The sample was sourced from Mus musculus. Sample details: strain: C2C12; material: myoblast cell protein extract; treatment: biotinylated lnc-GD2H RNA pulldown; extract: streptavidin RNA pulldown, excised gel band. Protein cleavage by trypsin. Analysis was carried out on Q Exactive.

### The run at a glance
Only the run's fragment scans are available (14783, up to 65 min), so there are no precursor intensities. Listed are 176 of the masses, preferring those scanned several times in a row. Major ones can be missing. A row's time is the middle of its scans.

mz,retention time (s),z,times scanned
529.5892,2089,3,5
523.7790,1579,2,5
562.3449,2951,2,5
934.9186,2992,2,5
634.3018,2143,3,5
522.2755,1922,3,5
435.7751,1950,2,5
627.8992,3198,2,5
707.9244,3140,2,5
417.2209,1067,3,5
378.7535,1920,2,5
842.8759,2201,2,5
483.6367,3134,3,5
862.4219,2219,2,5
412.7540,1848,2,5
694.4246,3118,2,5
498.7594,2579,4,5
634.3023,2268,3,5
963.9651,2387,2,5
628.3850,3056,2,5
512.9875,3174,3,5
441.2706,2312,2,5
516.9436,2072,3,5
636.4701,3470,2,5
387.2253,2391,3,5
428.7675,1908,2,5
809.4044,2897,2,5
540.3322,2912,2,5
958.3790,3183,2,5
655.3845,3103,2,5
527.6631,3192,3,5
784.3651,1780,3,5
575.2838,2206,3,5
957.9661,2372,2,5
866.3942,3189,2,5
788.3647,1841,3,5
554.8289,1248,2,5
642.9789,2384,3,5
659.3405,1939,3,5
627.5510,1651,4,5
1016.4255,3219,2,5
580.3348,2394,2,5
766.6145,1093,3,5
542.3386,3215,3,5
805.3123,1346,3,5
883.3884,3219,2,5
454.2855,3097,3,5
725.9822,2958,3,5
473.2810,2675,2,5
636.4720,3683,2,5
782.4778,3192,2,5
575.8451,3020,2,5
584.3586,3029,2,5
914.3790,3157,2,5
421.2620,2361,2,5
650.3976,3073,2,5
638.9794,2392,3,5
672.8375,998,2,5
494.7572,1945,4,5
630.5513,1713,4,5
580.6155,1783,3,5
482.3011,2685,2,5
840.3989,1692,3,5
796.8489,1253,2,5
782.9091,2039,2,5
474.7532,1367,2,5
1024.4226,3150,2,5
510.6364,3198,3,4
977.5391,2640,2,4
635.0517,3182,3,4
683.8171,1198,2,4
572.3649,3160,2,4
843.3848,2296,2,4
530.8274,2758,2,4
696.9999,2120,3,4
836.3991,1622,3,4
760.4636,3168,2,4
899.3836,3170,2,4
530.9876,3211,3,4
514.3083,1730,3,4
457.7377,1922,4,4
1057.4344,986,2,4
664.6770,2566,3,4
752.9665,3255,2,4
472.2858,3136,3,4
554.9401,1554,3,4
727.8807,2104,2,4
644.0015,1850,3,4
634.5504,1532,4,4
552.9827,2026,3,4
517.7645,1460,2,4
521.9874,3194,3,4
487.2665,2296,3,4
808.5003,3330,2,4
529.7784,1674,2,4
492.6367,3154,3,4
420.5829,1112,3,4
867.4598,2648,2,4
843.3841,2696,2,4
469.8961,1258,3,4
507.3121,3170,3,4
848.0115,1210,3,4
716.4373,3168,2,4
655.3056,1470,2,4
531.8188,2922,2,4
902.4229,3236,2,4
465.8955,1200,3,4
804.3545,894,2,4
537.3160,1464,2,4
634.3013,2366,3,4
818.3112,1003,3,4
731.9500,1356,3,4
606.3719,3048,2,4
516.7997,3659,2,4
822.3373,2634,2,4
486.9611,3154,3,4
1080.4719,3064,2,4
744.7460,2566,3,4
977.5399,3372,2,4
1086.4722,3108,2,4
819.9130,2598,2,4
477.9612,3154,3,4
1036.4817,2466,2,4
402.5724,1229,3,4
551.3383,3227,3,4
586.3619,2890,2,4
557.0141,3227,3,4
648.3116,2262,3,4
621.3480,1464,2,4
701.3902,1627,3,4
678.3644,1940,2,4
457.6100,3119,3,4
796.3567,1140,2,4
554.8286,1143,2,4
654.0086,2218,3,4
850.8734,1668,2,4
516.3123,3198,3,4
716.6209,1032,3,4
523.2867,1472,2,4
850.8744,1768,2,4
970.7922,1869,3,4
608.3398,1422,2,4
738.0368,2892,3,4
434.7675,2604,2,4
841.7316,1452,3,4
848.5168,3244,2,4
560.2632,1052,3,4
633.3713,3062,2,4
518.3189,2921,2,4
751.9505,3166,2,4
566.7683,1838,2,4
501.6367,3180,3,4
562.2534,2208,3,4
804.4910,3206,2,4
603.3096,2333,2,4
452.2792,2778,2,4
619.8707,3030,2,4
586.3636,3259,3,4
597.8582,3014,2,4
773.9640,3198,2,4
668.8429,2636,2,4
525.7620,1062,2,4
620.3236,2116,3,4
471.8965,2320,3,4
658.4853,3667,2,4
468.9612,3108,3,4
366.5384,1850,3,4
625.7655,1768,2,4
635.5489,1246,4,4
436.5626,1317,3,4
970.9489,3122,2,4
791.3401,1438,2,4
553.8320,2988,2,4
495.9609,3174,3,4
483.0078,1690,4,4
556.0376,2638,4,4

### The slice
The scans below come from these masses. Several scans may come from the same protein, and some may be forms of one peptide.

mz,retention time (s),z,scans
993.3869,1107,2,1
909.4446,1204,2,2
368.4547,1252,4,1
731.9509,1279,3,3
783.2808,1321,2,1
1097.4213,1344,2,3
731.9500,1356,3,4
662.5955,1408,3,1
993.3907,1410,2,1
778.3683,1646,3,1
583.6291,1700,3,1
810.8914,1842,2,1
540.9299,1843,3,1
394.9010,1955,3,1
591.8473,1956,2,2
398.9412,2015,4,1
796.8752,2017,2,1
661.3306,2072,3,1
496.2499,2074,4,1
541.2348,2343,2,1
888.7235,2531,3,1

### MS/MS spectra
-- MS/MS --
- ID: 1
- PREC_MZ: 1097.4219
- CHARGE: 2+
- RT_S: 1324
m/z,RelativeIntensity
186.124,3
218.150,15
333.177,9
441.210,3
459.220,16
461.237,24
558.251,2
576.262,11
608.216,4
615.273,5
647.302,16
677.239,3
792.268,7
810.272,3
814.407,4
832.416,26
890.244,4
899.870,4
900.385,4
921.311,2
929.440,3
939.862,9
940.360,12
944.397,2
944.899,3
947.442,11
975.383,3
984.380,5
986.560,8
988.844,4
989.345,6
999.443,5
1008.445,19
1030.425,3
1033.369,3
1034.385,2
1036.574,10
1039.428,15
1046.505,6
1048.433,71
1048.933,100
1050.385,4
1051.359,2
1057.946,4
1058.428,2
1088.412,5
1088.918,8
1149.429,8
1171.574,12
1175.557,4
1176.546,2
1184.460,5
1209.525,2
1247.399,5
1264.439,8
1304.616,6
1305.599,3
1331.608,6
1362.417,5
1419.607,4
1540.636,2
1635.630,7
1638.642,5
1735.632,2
Fragment matches: 186.124 (b2); 218.150 (y2); 333.177 (y3); 441.210 (b5-H2O); 459.220 (b5); 461.237 (y5); 558.251 (y6-H2O); 576.262 (y6); 608.216 (b6); 647.302 (y7); 677.239 (b7-H3PO4); 792.268 (b8-H3PO4); 814.407 (y9-H2O); 832.416 (y9); 890.244 (b8); 921.311 (b9-H3PO4); 929.440 (y10-H2O); 939.862 (b19-H3PO4 2+); 940.360 (b19-H3PO4 2+ M+1); 947.442 (y10); 975.383 (b20-H3PO4 2+); 984.380 (y20-H3PO4 2+); 988.844 (b19 2+); 989.345 (b19 2+ M+1); 1033.369 (y20 2+); 1046.505 (y11); 1048.433 (precursor-H3PO4 2+); 1048.933 (precursor-H3PO4 2+ M+1); 1088.412 (precursor-H2O 2+); 1088.918 (precursor-NH3 2+); 1149.429 (b11-H3PO4); 1175.557 (y12); 1247.399 (b11); 1264.439 (b12-H3PO4); 1362.417 (b12); 1419.607 (y14); 1635.630 (b16-H3PO4); 1735.632 (y16)
Top hit: KGTGDC[Methylthio]S[Phospho]DEEVDGKADGADAK (confidence 0.99)

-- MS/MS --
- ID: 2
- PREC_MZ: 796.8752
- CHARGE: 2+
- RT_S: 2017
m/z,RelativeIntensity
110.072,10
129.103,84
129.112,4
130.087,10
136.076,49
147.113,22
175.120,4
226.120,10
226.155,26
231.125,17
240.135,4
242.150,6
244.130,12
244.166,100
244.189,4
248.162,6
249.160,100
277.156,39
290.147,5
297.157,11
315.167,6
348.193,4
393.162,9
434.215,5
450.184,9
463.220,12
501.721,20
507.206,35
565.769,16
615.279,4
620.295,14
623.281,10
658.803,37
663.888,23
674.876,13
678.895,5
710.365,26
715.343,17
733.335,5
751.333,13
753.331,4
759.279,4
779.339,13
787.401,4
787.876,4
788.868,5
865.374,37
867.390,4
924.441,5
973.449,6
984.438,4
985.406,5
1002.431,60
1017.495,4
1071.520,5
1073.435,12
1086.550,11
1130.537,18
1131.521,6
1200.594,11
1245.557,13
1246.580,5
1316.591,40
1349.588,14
Fragment matches: 110.072 (immonium H); 129.103 (y1-H2O); 130.087 (y1-NH3); 136.076 (immonium Y); 147.113 (y1); 226.155 (y2-H2O); 244.130 (internal-DK); 244.166 (y2); 249.160 (a2); 277.156 (b2); 315.167 (internal-ADK); 348.193 (b3); 393.162 (y3); 450.184 (y4); 463.220 (b4); 501.721 (y9 2+); 507.206 (y5); 565.769 (y10 2+); 620.295 (y6); 623.281 (y11 2+); 658.803 (y12 2+); 710.365 (b6-H2O); 715.343 (y13 2+); 751.333 (y7); 787.876 (precursor-H2O 2+); 865.374 (y8); 973.449 (b8); 985.406 (y9-NH3); 1002.431 (y9); 1086.550 (b9); 1130.537 (y10); 1200.594 (b11); 1245.557 (y11); 1316.591 (y12); 1349.588 (b12)
Top hit: YIADKHNMLGGC[Methylthio]PK (confidence 0.99)

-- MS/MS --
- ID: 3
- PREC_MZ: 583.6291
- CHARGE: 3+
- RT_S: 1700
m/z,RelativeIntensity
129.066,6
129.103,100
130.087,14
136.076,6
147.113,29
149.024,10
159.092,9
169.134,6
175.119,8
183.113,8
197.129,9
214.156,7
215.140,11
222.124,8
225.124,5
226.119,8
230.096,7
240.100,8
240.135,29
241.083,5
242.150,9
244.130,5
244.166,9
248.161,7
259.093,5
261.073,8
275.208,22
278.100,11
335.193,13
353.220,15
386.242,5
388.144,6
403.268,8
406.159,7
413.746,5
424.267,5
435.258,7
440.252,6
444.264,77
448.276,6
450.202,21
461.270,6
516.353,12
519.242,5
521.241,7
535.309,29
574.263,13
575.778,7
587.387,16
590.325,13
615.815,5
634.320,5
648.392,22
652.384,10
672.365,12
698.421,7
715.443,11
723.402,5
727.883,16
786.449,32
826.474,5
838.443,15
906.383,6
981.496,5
Fragment matches: 129.103 (y1-H2O); 130.087 (y1-NH3); 147.113 (y1); 261.073 (b2-NH3); 275.208 (y2); 278.100 (b2); 386.242 (y3-NH3); 388.144 (b3-H2O); 403.268 (y3); 406.159 (b3); 413.746 (y7-NH3 2+); 516.353 (y4); 519.242 (b4); 587.387 (y5); 615.815 (y10 2+); 672.365 (y11 2+); 698.421 (y6-NH3); 715.443 (y6); 727.883 (y12-NH3 2+); 826.474 (y7-NH3); 906.383 (b7)
Top hit: C[Methylthio]KQLEEEQQALQKK (confidence 0.99)

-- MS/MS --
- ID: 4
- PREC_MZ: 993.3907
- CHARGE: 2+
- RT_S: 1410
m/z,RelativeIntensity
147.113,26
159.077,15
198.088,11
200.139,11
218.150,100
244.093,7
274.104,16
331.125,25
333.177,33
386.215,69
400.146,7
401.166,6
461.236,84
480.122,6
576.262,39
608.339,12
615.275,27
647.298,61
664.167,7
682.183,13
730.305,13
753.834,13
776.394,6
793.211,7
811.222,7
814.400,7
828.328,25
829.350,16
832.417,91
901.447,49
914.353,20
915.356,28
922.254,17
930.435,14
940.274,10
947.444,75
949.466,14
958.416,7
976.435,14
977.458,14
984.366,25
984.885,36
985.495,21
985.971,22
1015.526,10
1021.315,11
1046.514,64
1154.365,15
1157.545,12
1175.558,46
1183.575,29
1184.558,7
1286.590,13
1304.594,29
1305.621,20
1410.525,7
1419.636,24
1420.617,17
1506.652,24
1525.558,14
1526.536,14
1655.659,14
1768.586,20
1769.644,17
Relative to scan 1, this peptide measures about 208.06 Da lighter. Shared peaks include that scan's y5, y6, y7, y9, y10, y11, y12 and y14. Shifted by that mass: scan 1's b8 to 682.183 (b7 here), b12 to 1154.365 (b11 here).
Fragment matches: 147.113 (y1); 159.077 (b2); 198.088 (b3-H2O); 200.139 (y2-H2O); 218.150 (y2); 244.093 (internal-ADG); 274.104 (internal-TGD); 331.125 (b4); 333.177 (y3); 401.166 (internal-EVDG); 461.236 (y5); 480.122 (b5); 576.262 (y6); 647.298 (y7); 664.167 (b7-H2O); 682.183 (b7); 753.834 (y15 2+); 793.211 (b8-H2O); 811.222 (b8); 814.400 (y9-H2O); 828.328 (y16 2+); 832.417 (y9); 914.353 (y18 2+); 922.254 (b9-H2O); 940.274 (b9); 947.444 (y10); 984.885 (precursor-NH3 2+); 1021.315 (b10-H2O); 1046.514 (y11); 1154.365 (b11); 1157.545 (y12-H2O); 1175.558 (y12); 1286.590 (y13-H2O); 1304.594 (y13); 1410.525 (b14); 1419.636 (y14); 1506.652 (y15); 1525.558 (b15); 1655.659 (y16)
Top hit: GTGDC[Methylthio]SDEEVDGKADGADAK (confidence 0.99)

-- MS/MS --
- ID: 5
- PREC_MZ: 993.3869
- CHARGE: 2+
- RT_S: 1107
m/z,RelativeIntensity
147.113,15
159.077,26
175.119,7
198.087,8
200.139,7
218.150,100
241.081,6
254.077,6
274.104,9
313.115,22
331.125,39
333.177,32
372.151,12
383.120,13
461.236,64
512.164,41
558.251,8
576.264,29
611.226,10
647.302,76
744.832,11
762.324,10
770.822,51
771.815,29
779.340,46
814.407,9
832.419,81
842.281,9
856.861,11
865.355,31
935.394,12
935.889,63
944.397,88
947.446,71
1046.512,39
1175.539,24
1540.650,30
The same precursor as scan 4, but 5 min earlier. The peaks in common include that scan's y2, y3, y5, y6, y7, y9, y10 and y11.
Fragment matches: 147.113 (y1); 159.077 (b2); 198.087 (b3-H2O); 200.139 (y2-H2O); 218.150 (y2); 274.104 (internal-TGD); 313.115 (b4-H2O); 331.125 (b4); 333.177 (y3); 461.236 (y5); 558.251 (y6-H2O); 576.264 (y6); 647.302 (y7); 744.832 (y15-H2O 2+); 814.407 (y9-H2O); 832.419 (y9); 947.446 (y10); 1046.512 (y11)
Top hit: GTGDC[Methylthio]SDEEVDGKADGADAK (confidence 0.99)

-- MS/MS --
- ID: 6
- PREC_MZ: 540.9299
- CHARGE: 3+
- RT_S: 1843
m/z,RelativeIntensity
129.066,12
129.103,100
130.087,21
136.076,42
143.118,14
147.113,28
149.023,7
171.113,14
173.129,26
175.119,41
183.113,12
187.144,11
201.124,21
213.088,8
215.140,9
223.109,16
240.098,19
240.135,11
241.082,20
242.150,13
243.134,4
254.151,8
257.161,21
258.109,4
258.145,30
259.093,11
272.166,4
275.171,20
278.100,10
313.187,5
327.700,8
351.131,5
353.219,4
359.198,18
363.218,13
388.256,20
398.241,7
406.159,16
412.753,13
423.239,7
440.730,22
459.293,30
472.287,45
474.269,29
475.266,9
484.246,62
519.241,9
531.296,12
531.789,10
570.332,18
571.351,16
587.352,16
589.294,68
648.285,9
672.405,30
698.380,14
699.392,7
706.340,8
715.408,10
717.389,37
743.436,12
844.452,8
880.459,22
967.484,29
Relative to scan 3, the neutral mass is about 128.10 Da lighter. Shared peaks include scan 3's b2, b3, b4 and y1. Shifted by that mass: scan 3's y3 to 275.171 (y2 here), y4 to 388.256 (y3 here), y5 to 459.293 (y4 here), y6 to 587.352 (y5 here).
Fragment matches: 129.103 (y1-H2O); 130.087 (y1-NH3); 147.113 (y1); 257.161 (y2-H2O); 258.145 (y2-NH3); 275.171 (y2); 278.100 (b2); 313.187 (internal-QAL); 388.256 (y3); 406.159 (b3); 459.293 (y4); 519.241 (b4); 587.352 (y5); 648.285 (b5); 698.380 (y6-NH3); 715.408 (y6); 844.452 (y7)
Top hit: C[Methylthio]KQLEEEQQALQK (confidence 0.99)
Probably co-isolated: ISYKDALDR (2+), giving 175.119 (y1); 201.124 (b2); 474.269 (y4); 589.294 (y5); 717.389 (y6); 880.459 (y7); 967.484 (y8)

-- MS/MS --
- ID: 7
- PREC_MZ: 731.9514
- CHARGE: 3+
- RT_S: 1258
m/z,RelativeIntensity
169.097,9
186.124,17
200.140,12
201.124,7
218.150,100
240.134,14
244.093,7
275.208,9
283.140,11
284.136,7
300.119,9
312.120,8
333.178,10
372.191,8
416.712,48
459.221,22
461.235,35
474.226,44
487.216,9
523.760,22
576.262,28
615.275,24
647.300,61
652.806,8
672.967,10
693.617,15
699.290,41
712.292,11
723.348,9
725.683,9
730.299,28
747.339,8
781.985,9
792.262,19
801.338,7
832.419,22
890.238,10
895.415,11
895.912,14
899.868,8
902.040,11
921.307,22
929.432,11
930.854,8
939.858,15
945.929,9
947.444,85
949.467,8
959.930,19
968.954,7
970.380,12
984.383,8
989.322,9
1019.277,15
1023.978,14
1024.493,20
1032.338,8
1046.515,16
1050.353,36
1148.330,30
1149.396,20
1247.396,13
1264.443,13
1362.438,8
The same neutral mass as scan 1, at another charge. Recurring here: that scan's y2, y3, y5, y6, y7, y9, y10 and y11.
Fragment matches: 169.097 (b2-NH3); 186.124 (b2); 200.140 (y2-H2O); 201.124 (y2-NH3); 218.150 (y2); 244.093 (internal-ADG); 333.178 (y3); 372.191 (internal-DGKA); 416.712 (y9 2+); 459.221 (b5); 461.235 (y5); 474.226 (y10 2+); 523.760 (y11 2+); 576.262 (y6); 647.300 (y7); 652.806 (y13 2+); 699.290 (precursor-H3PO4 3+); 792.262 (b8-H3PO4); 832.419 (y9); 890.238 (b8); 921.307 (b9-H3PO4); 929.432 (y10-H2O); 939.858 (b19-H3PO4 2+); 947.444 (y10); 984.383 (y20-H3PO4 2+); 1019.277 (b9); 1046.515 (y11); 1050.353 (b10-H3PO4); 1148.330 (b10); 1247.396 (b11); 1264.443 (b12-H3PO4); 1362.438 (b12)
Top hit: KGTGDC[Methylthio]S[Phospho]DEEVDGKADGADAK (confidence 0.95)

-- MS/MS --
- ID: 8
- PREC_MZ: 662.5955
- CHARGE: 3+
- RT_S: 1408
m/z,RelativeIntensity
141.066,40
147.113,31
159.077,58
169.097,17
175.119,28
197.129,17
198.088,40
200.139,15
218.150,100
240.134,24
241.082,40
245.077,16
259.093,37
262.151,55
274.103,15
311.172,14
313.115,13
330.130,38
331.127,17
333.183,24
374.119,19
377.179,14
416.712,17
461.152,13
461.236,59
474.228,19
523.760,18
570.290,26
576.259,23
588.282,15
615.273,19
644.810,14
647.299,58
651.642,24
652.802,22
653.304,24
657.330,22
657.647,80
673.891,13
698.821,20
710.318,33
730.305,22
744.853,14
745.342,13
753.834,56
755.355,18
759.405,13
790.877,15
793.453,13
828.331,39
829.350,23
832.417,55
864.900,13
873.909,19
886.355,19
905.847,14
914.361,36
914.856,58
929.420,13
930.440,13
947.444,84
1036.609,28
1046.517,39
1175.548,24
Same neutral mass as scan 4, at another charge and at about the same time. The peaks in common include scan 4's y7, y9, y10, y11, y12, y15 2+, y16 2+ and y18 2+.
Fragment matches: 141.066 (b2-H2O); 147.113 (y1); 159.077 (b2); 198.088 (b3-H2O); 200.139 (y2-H2O); 218.150 (y2); 241.082 (internal-EE-H2O); 245.077 (internal-DE); 259.093 (internal-EE); 274.103 (internal-TGD); 313.115 (b4-H2O); 331.127 (b4); 374.119 (internal-DEE); 416.712 (y9 2+); 461.152 (internal-SDEE); 461.236 (y5); 474.228 (y10 2+); 523.760 (y11 2+); 576.259 (y6); 588.282 (y12 2+); 647.299 (y7); 652.802 (y13 2+); 653.304 (y13 2+ M+1); 710.318 (y14 2+); 753.834 (y15 2+); 828.331 (y16 2+); 832.417 (y9); 905.847 (y18-NH3 2+); 914.361 (y18 2+); 914.856 (y18 2+ M+1); 947.444 (y10); 1046.517 (y11); 1175.548 (y12)
Top hit: GTGDC[Methylthio]SDEEVDGKADGADAK (confidence 0.99)

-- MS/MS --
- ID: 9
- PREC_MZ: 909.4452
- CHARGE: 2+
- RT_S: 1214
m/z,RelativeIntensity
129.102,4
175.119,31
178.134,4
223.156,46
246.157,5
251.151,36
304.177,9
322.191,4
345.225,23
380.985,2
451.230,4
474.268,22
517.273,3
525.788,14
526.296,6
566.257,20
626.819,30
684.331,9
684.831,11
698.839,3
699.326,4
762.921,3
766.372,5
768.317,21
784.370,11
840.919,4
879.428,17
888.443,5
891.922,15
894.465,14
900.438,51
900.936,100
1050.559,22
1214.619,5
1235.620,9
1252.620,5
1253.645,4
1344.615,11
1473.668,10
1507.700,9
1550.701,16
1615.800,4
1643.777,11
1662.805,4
Fragment matches: 175.119 (y1); 223.156 (a2); 246.157 (y2); 251.151 (b2); 304.177 (b3-H2O); 322.191 (b3); 345.225 (y3); 451.230 (b4); 474.268 (y4); 517.273 (y8-NH3 2+); 525.788 (y8 2+); 566.257 (b5); 626.819 (y10 2+); 684.331 (y11 2+); 684.831 (y11 2+ M+1); 766.372 (y6); 768.317 (b7); 784.370 (y13 2+); 840.919 (y14 2+); 894.465 (y7); 900.438 (precursor-H2O 2+); 900.936 (precursor-NH3 2+); 1050.559 (y8); 1235.620 (y10-NH3); 1252.620 (y10); 1344.615 (b11); 1473.668 (b12); 1550.701 (y13-NH3); 1643.777 (b14); 1662.805 (y14-H2O)
Top hit: HIAEDSDRKYEEVAR (confidence 0.99)

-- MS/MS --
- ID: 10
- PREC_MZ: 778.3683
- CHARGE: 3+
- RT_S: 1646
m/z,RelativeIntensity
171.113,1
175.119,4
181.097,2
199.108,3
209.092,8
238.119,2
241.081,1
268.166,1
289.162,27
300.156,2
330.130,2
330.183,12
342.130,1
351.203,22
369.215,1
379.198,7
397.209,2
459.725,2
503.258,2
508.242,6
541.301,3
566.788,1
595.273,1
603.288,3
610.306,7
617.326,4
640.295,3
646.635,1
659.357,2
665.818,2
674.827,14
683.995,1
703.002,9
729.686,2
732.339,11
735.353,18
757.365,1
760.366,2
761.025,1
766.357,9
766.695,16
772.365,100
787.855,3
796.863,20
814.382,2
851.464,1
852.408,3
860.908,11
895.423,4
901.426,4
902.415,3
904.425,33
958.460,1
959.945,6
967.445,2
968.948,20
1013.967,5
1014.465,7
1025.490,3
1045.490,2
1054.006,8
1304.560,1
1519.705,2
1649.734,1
Fragment matches: 171.113 (internal-GL); 175.119 (y1); 199.108 (a2); 209.092 (b2-H2O); 268.166 (internal-PGL); 289.162 (y3); 300.156 (internal-GLE); 330.183 (y6 2+); 369.215 (a4); 379.198 (b4-H2O); 397.209 (b4); 459.725 (y9 2+); 503.258 (y5); 508.242 (b5-H2O); 566.788 (y11 2+); 595.273 (b6-H2O); 610.306 (y12 2+); 659.357 (y6); 665.818 (y13-H2O 2+); 674.827 (y13 2+); 683.995 (y19 3+); 703.002 (y20 3+); 732.339 (y14 2+); 735.353 (y21 3+); 757.365 (y7-NH3); 772.365 (precursor-H2O 3+); 787.855 (y15-H2O 2+); 796.863 (y15 2+); 814.382 (y8-NH3); 852.408 (b8-H2O); 860.908 (y16 2+); 895.423 (y17-H2O 2+); 904.425 (y17 2+); 959.945 (y18-H2O 2+); 967.445 (b9-H2O); 968.948 (y18 2+); 1013.967 (b19-H2O 2+); 1014.465 (b19-NH3 2+); 1025.490 (y19 2+); 1045.490 (y20-NH3 2+); 1054.006 (y20 2+)
Top hit: EPGLESKEDESTISGDRVDGGR (confidence 0.99)

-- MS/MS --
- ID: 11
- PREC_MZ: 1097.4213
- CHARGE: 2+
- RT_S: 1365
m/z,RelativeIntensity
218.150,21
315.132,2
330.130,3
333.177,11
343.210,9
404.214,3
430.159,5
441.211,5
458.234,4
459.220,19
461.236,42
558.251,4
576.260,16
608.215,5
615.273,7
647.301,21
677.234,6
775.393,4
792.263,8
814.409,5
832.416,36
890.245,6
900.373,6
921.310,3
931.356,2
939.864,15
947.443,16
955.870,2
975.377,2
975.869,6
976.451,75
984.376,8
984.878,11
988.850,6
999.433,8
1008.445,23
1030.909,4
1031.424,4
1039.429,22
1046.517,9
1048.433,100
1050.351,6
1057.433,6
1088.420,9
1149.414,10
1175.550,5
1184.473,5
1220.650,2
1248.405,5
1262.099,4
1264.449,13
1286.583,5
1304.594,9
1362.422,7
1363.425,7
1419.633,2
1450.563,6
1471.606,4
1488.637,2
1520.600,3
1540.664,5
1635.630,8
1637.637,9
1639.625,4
The same precursor as scan 1. Recurring here: scan 1's y5, y6, y7, y9, y10, y11, y12 and y14.
Fragment matches: 218.150 (y2); 315.132 (internal-ADGA); 333.177 (y3); 404.214 (y4); 441.211 (b5-H2O); 459.220 (b5); 461.236 (y5); 558.251 (y6-H2O); 576.260 (y6); 608.215 (b6); 647.301 (y7); 677.234 (b7-H3PO4); 775.393 (y8); 792.263 (b8-H3PO4); 814.409 (y9-H2O); 832.416 (y9); 890.245 (b8); 921.310 (b9-H3PO4); 939.864 (b19-H3PO4 2+); 947.443 (y10); 955.870 (y19-H3PO4 2+); 975.377 (b20-H3PO4 2+); 984.376 (y20-H3PO4 2+); 984.878 (y20-H3PO4 2+ M+1); 988.850 (b19 2+); 1046.517 (y11); 1048.433 (precursor-H3PO4 2+); 1050.351 (b10-H3PO4); 1088.420 (precursor-H2O 2+); 1149.414 (b11-H3PO4); 1175.550 (y12); 1264.449 (b12-H3PO4); 1286.583 (y13-H2O); 1304.594 (y13); 1362.422 (b12); 1363.425 (b12 M+1); 1419.633 (y14); 1488.637 (y15-H3PO4); 1520.600 (b15-H3PO4); 1635.630 (b16-H3PO4); 1637.637 (y16-H3PO4)
Top hit: KGTGDC[Methylthio]S[Phospho]DEEVDGKADGADAK (confidence 0.99)

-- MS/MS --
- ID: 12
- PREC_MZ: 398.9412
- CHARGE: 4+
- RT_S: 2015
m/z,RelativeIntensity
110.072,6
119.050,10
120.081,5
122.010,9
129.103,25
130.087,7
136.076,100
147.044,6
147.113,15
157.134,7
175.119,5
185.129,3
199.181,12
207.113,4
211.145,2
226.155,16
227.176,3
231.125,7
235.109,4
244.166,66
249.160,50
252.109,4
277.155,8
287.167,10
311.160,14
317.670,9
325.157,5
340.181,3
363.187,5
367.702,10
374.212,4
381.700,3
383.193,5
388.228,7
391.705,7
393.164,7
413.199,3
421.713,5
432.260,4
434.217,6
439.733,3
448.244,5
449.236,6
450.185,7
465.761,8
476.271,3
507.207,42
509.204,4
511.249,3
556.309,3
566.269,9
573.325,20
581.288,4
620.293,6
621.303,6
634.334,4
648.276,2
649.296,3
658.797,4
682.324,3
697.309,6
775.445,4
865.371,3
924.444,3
The same neutral mass as scan 2, at another charge and at about the same time. The peaks in common include that scan's y1, y2, y3, y4, y5, y6, y8 and y12 2+.
Fragment matches: 110.072 (immonium H); 129.103 (y1-H2O); 130.087 (y1-NH3); 136.076 (immonium Y); 147.113 (y1); 157.134 (internal-IA-CO); 185.129 (internal-IA); 226.155 (y2-H2O); 244.166 (y2); 249.160 (a2); 252.109 (internal-HN); 277.155 (b2); 325.157 (b8 3+); 393.164 (y3); 413.199 (b7-NH3 2+); 421.713 (b7 2+); 450.185 (y4); 507.207 (y5); 511.249 (internal-KHNM); 620.293 (y6); 658.797 (y12 2+); 865.371 (y8)
Top hit: YIADKHNMLGGC[Methylthio]PK (confidence 0.99)

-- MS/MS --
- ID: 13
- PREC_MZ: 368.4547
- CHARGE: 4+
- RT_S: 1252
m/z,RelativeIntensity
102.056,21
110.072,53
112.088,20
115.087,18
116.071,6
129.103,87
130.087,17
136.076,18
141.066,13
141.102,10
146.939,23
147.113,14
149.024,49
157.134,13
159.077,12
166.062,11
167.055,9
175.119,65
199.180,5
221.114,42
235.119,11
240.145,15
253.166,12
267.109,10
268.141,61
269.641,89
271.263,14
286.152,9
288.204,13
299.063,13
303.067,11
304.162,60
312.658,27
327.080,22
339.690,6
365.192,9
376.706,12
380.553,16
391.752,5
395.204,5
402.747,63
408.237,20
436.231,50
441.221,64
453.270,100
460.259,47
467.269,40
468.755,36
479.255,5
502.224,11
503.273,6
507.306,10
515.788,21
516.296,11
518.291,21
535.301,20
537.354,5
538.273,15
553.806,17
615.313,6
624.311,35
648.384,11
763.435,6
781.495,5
Fragment matches: 102.056 (immonium E); 110.072 (immonium H); 112.088 (immonium R-NH3); 175.119 (y1); 221.114 (y3 2+); 235.119 (internal-PH); 240.145 (a2); 267.109 (internal-HE); 268.141 (b2); 269.641 (y4 2+); 286.152 (y2-H2O); 304.162 (y2); 365.192 (b3); 402.747 (b7 2+); 408.237 (a4); 436.231 (b4); 441.221 (y3); 467.269 (b8 2+); 468.755 (y7 2+); 507.306 (a5); 518.291 (y8 2+); 535.301 (b5); 537.354 (internal-PAVIR); 538.273 (y4); 553.806 (y9 2+); 648.384 (b6)
Top hit: [Gln->pyro-Glu]-QRPAVIREPHER (confidence 0.99)

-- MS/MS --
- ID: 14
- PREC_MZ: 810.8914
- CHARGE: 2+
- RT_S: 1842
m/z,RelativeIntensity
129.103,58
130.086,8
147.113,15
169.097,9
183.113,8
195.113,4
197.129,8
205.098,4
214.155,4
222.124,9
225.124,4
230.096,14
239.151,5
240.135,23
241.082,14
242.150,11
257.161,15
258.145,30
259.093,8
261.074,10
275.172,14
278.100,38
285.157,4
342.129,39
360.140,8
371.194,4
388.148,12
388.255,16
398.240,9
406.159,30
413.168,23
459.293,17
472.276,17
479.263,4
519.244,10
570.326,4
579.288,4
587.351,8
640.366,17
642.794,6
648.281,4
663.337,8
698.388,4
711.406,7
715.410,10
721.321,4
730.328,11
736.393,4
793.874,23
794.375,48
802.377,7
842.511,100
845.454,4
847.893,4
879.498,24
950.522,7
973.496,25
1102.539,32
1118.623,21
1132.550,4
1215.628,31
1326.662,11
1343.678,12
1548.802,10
The same neutral mass as scan 6, at another charge and at about the same time. Shared peaks include scan 6's b4, b5, y1, y2, y3, y4, y5 and y6.
Fragment matches: 129.103 (y1-H2O); 130.086 (y1-NH3); 147.113 (y1); 257.161 (y2-H2O); 258.145 (y2-NH3); 261.074 (b2-NH3); 275.172 (y2); 278.100 (b2); 371.194 (internal-QLE); 388.148 (b3-H2O); 388.255 (y3); 406.159 (b3); 459.293 (y4); 519.244 (b4); 570.326 (y5-NH3); 587.351 (y5); 648.281 (b5); 663.337 (y11-H2O 2+); 698.388 (y6-NH3); 715.410 (y6); 736.393 (y12 2+); 802.377 (precursor-NH3 2+); 973.496 (y8); 1102.539 (y9); 1215.628 (y10); 1326.662 (y11-NH3); 1343.678 (y11)
Top hit: C[Methylthio]KQLEEEQQALQK (confidence 0.99)

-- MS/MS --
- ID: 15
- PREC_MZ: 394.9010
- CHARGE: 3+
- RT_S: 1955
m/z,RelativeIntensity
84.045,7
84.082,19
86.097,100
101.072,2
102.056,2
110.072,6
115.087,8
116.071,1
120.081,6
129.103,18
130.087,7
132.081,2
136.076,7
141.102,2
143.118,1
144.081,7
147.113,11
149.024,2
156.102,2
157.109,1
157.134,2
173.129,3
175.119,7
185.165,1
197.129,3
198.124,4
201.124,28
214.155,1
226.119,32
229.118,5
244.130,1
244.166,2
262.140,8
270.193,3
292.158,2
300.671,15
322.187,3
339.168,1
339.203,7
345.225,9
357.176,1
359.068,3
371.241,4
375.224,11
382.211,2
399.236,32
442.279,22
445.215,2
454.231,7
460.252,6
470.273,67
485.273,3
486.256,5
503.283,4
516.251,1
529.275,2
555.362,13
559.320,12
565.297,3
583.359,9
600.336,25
Fragment matches: 84.045 (immonium E-H2O); 84.082 (immonium K-NH3); 86.097 (immonium L/I); 101.072 (immonium Q); 102.056 (immonium E); 129.103 (y1-H2O); 130.087 (y1-NH3); 147.113 (y1); 198.124 (internal-PQ-CO); 201.124 (internal-ID-CO); 226.119 (internal-PQ); 229.118 (internal-ID); 244.130 (y2-H2O); 262.140 (y2); 270.193 (b2); 292.158 (y5-NH3 2+); 300.671 (y5 2+); 339.203 (internal-IPQ); 357.176 (internal-QID); 371.241 (a3); 375.224 (y3); 382.211 (b3-NH3); 399.236 (b3); 442.279 (a4); 454.231 (internal-PQID); 470.273 (b4); 485.273 (y4-H2O); 486.256 (y4-NH3); 503.283 (y4); 555.362 (a5); 583.359 (b5); 600.336 (y5)
Top hit: RIEAIPQIDK (confidence 0.99)

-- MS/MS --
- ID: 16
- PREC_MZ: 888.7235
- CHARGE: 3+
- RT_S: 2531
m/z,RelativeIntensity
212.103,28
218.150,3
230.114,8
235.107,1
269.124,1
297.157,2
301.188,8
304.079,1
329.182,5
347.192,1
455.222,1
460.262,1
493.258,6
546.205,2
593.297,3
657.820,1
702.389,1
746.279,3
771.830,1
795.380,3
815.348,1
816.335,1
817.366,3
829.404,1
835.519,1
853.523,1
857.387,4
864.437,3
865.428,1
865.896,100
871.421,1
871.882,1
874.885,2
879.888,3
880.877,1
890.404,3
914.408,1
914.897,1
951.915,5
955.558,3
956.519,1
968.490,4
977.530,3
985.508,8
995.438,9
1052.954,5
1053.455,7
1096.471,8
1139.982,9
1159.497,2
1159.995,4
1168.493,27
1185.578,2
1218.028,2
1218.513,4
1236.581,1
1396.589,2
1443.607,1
Fragment matches: 212.103 (b3-H2O); 230.114 (b3); 301.188 (a4); 304.079 (internal-PGC[Methylthio]); 329.182 (b4); 455.222 (b6-H2O); 460.262 (y3); 493.258 (y8 2+); 546.205 (internal-PGC[Methylthio]LE); 593.297 (y10 2+); 657.820 (y11 2+); 702.389 (y5); 817.366 (y14 2+); 857.387 (y15-NH3 2+); 865.896 (y15 2+); 871.421 (y7-NH3); 914.408 (y16-H2O 2+); 914.897 (y16-NH3 2+); 951.915 (y17 2+); 968.490 (y8-NH3); 985.508 (y8); 995.438 (y18 2+); 1052.954 (y19 2+); 1053.455 (y19 2+ M+1); 1096.471 (y20 2+); 1139.982 (y21 2+); 1159.497 (y22-H2O 2+); 1159.995 (y22-H2O 2+ M+1); 1168.493 (y22 2+); 1185.578 (y10); 1218.028 (y23 2+)
Top hit: ASAVGSSDSGDPGC[Methylthio]LEAEPGELERER (confidence 0.99)

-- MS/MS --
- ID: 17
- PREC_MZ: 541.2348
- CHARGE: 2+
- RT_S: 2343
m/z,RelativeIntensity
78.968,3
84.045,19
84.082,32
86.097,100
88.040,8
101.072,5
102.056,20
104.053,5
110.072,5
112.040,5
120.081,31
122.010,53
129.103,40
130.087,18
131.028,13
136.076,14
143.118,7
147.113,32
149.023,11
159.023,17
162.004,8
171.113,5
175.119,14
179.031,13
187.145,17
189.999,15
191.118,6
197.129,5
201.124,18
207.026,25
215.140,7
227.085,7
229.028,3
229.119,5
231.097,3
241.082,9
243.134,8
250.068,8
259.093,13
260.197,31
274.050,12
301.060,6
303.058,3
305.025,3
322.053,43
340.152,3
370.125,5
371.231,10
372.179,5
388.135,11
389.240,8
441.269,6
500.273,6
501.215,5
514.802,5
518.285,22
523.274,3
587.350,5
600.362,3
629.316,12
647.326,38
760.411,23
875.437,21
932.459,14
Fragment matches: 84.045 (immonium E-H2O); 84.082 (immonium K-NH3); 86.097 (immonium L/I); 88.040 (immonium D); 102.056 (immonium E); 122.010 (a1); 129.103 (y1-H2O); 130.087 (y1-NH3); 147.113 (y1); 179.031 (a2); 201.124 (internal-DL-CO); 207.026 (b2); 215.140 (internal-LE-CO); 229.119 (internal-DL); 231.097 (internal-EE-CO); 241.082 (internal-EE-H2O); 243.134 (internal-LE); 259.093 (internal-EE); 260.197 (y2); 322.053 (b3); 370.125 (internal-EEE-H2O); 371.231 (y3-H2O); 372.179 (internal-LEE); 388.135 (internal-EEE); 389.240 (y3); 500.273 (y4-H2O); 518.285 (y4); 629.316 (y5-H2O); 647.326 (y5); 760.411 (y6); 875.437 (y7); 932.459 (y8)
Top hit: C[Methylthio]GDLEEELK (confidence 0.99)

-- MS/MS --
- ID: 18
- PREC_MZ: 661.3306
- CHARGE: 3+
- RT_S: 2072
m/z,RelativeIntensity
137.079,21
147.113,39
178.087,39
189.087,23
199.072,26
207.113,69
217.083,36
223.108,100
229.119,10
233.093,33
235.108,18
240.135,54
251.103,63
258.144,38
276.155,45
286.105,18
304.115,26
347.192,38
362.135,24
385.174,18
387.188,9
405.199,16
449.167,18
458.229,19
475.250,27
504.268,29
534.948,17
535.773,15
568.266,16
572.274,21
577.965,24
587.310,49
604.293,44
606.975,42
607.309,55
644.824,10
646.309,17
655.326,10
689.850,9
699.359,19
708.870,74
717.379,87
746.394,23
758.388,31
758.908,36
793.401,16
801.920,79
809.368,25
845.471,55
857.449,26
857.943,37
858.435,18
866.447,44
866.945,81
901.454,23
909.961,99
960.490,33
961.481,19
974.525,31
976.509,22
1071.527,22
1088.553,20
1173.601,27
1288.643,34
Fragment matches: 147.113 (y1); 189.087 (internal-SE-CO); 199.072 (internal-SE-H2O); 217.083 (internal-SE); 223.108 (a2); 233.093 (b2-H2O); 251.103 (b2); 258.144 (y2-H2O); 276.155 (y2); 286.105 (internal-SES-H2O); 304.115 (internal-SES); 347.192 (y3); 362.135 (b3-H2O); 449.167 (b4-H2O); 458.229 (y4-NH3); 475.250 (y4); 534.948 (y14 3+); 577.965 (y15 3+); 587.310 (y10 2+); 604.293 (y5); 606.975 (y16 3+); 607.309 (y16 3+ M+1); 644.824 (y11 2+); 655.326 (precursor-H2O 3+); 689.850 (b12 2+); 699.359 (y6-H2O); 708.870 (y12 2+); 717.379 (y6); 793.401 (y14-NH3 2+); 801.920 (y14 2+); 809.368 (b7); 845.471 (y7); 866.447 (y15 2+); 866.945 (y15 2+ M+1); 901.454 (y16-NH3 2+); 909.961 (y16 2+); 974.525 (y8); 1173.601 (y10); 1288.643 (y11)
Top hit: YSESVKDAQEKLEQAEK (confidence 0.99)

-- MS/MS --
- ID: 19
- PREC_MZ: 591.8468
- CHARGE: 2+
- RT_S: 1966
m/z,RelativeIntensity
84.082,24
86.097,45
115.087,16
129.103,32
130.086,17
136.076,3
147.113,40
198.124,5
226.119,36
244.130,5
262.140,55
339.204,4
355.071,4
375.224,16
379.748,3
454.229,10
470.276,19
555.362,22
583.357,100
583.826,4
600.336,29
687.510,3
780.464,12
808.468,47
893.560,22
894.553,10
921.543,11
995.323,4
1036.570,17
The same neutral mass as scan 15, in a different charge state and at about the same time. The peaks in common include that scan's b4, b5, y1, y2, y3 and y5.
Fragment matches: 84.082 (immonium K-NH3); 86.097 (immonium L/I); 129.103 (y1-H2O); 130.086 (y1-NH3); 147.113 (y1); 198.124 (internal-PQ-CO); 226.119 (internal-PQ); 244.130 (y2-H2O); 262.140 (y2); 339.204 (internal-IPQ); 375.224 (y3); 454.229 (internal-PQID); 470.276 (b4); 555.362 (a5); 583.357 (b5); 600.336 (y5); 808.468 (b7); 893.560 (a8); 921.543 (b8); 1036.570 (b9)
Top hit: RIEAIPQIDK (confidence 0.99)

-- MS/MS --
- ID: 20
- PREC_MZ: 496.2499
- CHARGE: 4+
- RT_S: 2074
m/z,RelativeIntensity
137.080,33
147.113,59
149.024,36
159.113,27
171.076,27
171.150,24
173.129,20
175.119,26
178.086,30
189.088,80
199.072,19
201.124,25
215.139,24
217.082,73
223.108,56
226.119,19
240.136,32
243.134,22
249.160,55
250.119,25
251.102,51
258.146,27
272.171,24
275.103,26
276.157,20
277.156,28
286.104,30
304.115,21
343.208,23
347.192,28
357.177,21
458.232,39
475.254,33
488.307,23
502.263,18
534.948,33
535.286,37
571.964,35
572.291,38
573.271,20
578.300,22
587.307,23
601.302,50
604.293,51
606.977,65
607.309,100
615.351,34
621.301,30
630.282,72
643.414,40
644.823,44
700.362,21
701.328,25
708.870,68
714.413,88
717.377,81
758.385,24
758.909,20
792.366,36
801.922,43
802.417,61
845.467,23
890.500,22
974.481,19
The same neutral mass as scan 18, at another charge and at about the same time. Recurring here: scan 18's y6, y7, y10 2+, y11 2+, y12 2+, y14 2+, y14 3+ and y16 3+.
Fragment matches: 147.113 (y1); 223.108 (a2); 251.102 (b2); 258.146 (y2-H2O); 276.157 (y2); 286.104 (internal-SES-H2O); 304.115 (internal-SES); 347.192 (y3); 475.254 (y4); 534.948 (y14 3+); 535.286 (y14 3+ M+1); 578.300 (y10-H2O 2+); 587.307 (y10 2+); 604.293 (y5); 606.977 (y16 3+); 607.309 (y16 3+ M+1); 644.823 (y11 2+); 708.870 (y12 2+); 717.377 (y6); 801.922 (y14 2+); 802.417 (y14 2+ M+1); 845.467 (y7)
Top hit: YSESVKDAQEKLEQAEK (confidence 0.99)

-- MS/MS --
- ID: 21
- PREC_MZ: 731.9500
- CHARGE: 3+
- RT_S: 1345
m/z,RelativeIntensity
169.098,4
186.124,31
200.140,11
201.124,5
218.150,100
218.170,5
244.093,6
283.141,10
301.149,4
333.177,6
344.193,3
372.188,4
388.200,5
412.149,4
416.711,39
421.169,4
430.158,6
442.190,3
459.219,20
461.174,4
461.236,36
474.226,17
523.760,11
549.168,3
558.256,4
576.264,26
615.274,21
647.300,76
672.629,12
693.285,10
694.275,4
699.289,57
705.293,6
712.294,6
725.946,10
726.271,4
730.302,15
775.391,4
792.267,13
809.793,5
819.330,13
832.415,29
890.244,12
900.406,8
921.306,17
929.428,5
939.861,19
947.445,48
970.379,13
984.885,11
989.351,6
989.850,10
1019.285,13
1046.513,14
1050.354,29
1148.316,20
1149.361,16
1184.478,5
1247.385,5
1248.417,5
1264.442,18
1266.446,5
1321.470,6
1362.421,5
The same neutral mass as scan 11, at another charge and at about the same time. Shared peaks include that scan's y3, y5, y6, y7, y8, y9, y10 and y11.
Fragment matches: 169.098 (b2-NH3); 186.124 (b2); 200.140 (y2-H2O); 201.124 (y2-NH3); 218.150 (y2); 244.093 (internal-ADG); 301.149 (internal-DGK); 333.177 (y3); 344.193 (b4); 372.188 (internal-DGKA); 388.200 (y8 2+); 416.711 (y9 2+); 442.190 (b5-NH3); 459.219 (b5); 461.236 (y5); 474.226 (y10 2+); 523.760 (y11 2+); 558.256 (y6-H2O); 576.264 (y6); 647.300 (y7); 699.289 (precursor-H3PO4 3+); 725.946 (precursor-H2O 3+); 726.271 (precursor-NH3 3+); 775.391 (y8); 792.267 (b8-H3PO4); 809.793 (b15 2+); 819.330 (y16-H3PO4 2+); 832.415 (y9); 890.244 (b8); 921.306 (b9-H3PO4); 929.428 (y10-H2O); 939.861 (b19-H3PO4 2+); 947.445 (y10); 1019.285 (b9); 1046.513 (y11); 1050.354 (b10-H3PO4); 1148.316 (b10); 1247.385 (b11); 1264.442 (b12-H3PO4); 1321.470 (b13-H3PO4); 1362.421 (b12)
Top hit: KGTGDC[Methylthio]S[Phospho]DEEVDGKADGADAK (confidence 0.99)

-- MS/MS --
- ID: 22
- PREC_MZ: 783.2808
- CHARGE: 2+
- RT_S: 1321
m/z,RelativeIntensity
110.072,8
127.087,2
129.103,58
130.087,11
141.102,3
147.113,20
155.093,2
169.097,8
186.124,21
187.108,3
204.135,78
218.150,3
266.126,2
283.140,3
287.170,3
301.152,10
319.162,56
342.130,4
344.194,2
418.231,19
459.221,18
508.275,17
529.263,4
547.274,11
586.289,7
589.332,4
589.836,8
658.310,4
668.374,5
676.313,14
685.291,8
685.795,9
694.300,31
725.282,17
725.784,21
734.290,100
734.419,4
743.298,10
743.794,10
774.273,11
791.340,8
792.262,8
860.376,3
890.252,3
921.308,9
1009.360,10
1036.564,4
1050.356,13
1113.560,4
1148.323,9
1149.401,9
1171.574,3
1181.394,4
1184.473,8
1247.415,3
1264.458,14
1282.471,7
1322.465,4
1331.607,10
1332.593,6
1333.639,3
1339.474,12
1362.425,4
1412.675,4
Compared with scan 11, the neutral mass is about 628.28 Da lighter. Shared peaks include scan 11's b5, b8 and b12. Shifted by that mass: scan 11's y8 to 147.113 (y1 here), y9 to 204.135 (y2 here), y10 to 319.162 (y3 here), y11 to 418.231 (y4 here), y12 to 547.274 (y5 here).
Fragment matches: 129.103 (y1-H2O); 130.087 (y1-NH3); 147.113 (y1); 169.097 (b2-NH3); 186.124 (b2); 187.108 (y2-NH3); 204.135 (y2); 287.170 (b3); 301.152 (y3-H2O); 319.162 (y3); 344.194 (b4); 418.231 (y4); 459.221 (b5); 529.263 (y5-H2O); 547.274 (y5); 658.310 (y6-H2O); 676.313 (y6); 734.290 (precursor-H3PO4 2+); 774.273 (precursor-H2O 2+); 791.340 (y7); 792.262 (b8-H3PO4); 890.252 (b8); 921.308 (b9-H3PO4); 1009.360 (y9-H3PO4); 1050.356 (b10-H3PO4); 1148.323 (b10); 1264.458 (b12-H3PO4); 1282.471 (y12-H3PO4); 1339.474 (y13-H3PO4); 1362.425 (b12)
Top hit: KGTGDC[Methylthio]S[Phospho]DEEVDGK (confidence 0.99)

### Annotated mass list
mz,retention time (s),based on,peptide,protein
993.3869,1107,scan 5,GTGDC[Methylthio]SDEEVDGKADGADAK,Myh9
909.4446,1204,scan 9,HIAEDSDRKYEEVAR,Tpm2
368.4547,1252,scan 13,[Gln->pyro-Glu]-QRPAVIREPHER,Bms1
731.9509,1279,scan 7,KGTGDC[Methylthio]S[Phospho]DEEVDGKADGADAK,Myh9
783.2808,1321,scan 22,KGTGDC[Methylthio]S[Phospho]DEEVDGK,Myh9
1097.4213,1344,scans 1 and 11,KGTGDC[Methylthio]S[Phospho]DEEVDGKADGADAK,Myh9
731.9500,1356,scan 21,KGTGDC[Methylthio]S[Phospho]DEEVDGKADGADAK,Myh9
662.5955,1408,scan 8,GTGDC[Methylthio]SDEEVDGKADGADAK,Myh9
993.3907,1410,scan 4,GTGDC[Methylthio]SDEEVDGKADGADAK,Myh9
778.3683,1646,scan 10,EPGLESKEDESTISGDRVDGGR,Mprip
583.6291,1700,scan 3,C[Methylthio]KQLEEEQQALQKK,Tpm2
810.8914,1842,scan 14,C[Methylthio]KQLEEEQQALQK,Tpm2
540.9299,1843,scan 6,C[Methylthio]KQLEEEQQALQK,Tpm2
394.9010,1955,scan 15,RIEAIPQIDK,Glutathione S-transferase class-mu 26 kDa isozyme (P08515)
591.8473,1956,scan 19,RIEAIPQIDK,Glutathione S-transferase class-mu 26 kDa isozyme (P08515)
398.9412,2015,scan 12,YIADKHNMLGGC[Methylthio]PK,Glutathione S-transferase class-mu 26 kDa isozyme (P08515)
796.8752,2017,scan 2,YIADKHNMLGGC[Methylthio]PK,Glutathione S-transferase class-mu 26 kDa isozyme (P08515)
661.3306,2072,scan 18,YSESVKDAQEKLEQAEK,Tpm2
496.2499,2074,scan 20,YSESVKDAQEKLEQAEK,Tpm2
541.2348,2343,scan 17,C[Methylthio]GDLEEELK,Tpm2 (or a close relative)
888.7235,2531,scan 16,ASAVGSSDSGDPGC[Methylthio]LEAEPGELERER,Mprip

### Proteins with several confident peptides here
- Scans 1, 4, 5, 7, 8, 11, 21 and 22: 3 peptides of Myosin-9 (Myh9, Q8VDD5). These scans cover residues 1937-1957 of its 1960 residues.
- Scans 2, 12, 15 and 19: 2 peptides of Glutathione S-transferase class-mu 26 kDa isozyme (P08515, Schistosoma japonicum). These scans cover residues 74-87 and 182-191 of its 218 residues.
- Scans 3, 6, 9, 14, 17, 18 and 20: 5 peptides of Tropomyosin beta chain (Tpm2, P58774). These scans cover residues 36-49, 60-76, 153-167 and 190-198 of its 284 residues. 1 of the peptides could also come from a close relative.
- Scans 10 and 16: 2 peptides of Myosin phosphatase Rho-interacting protein (Mprip, P97434). These scans cover residues 239-260 and 558-583 of its 1024 residues.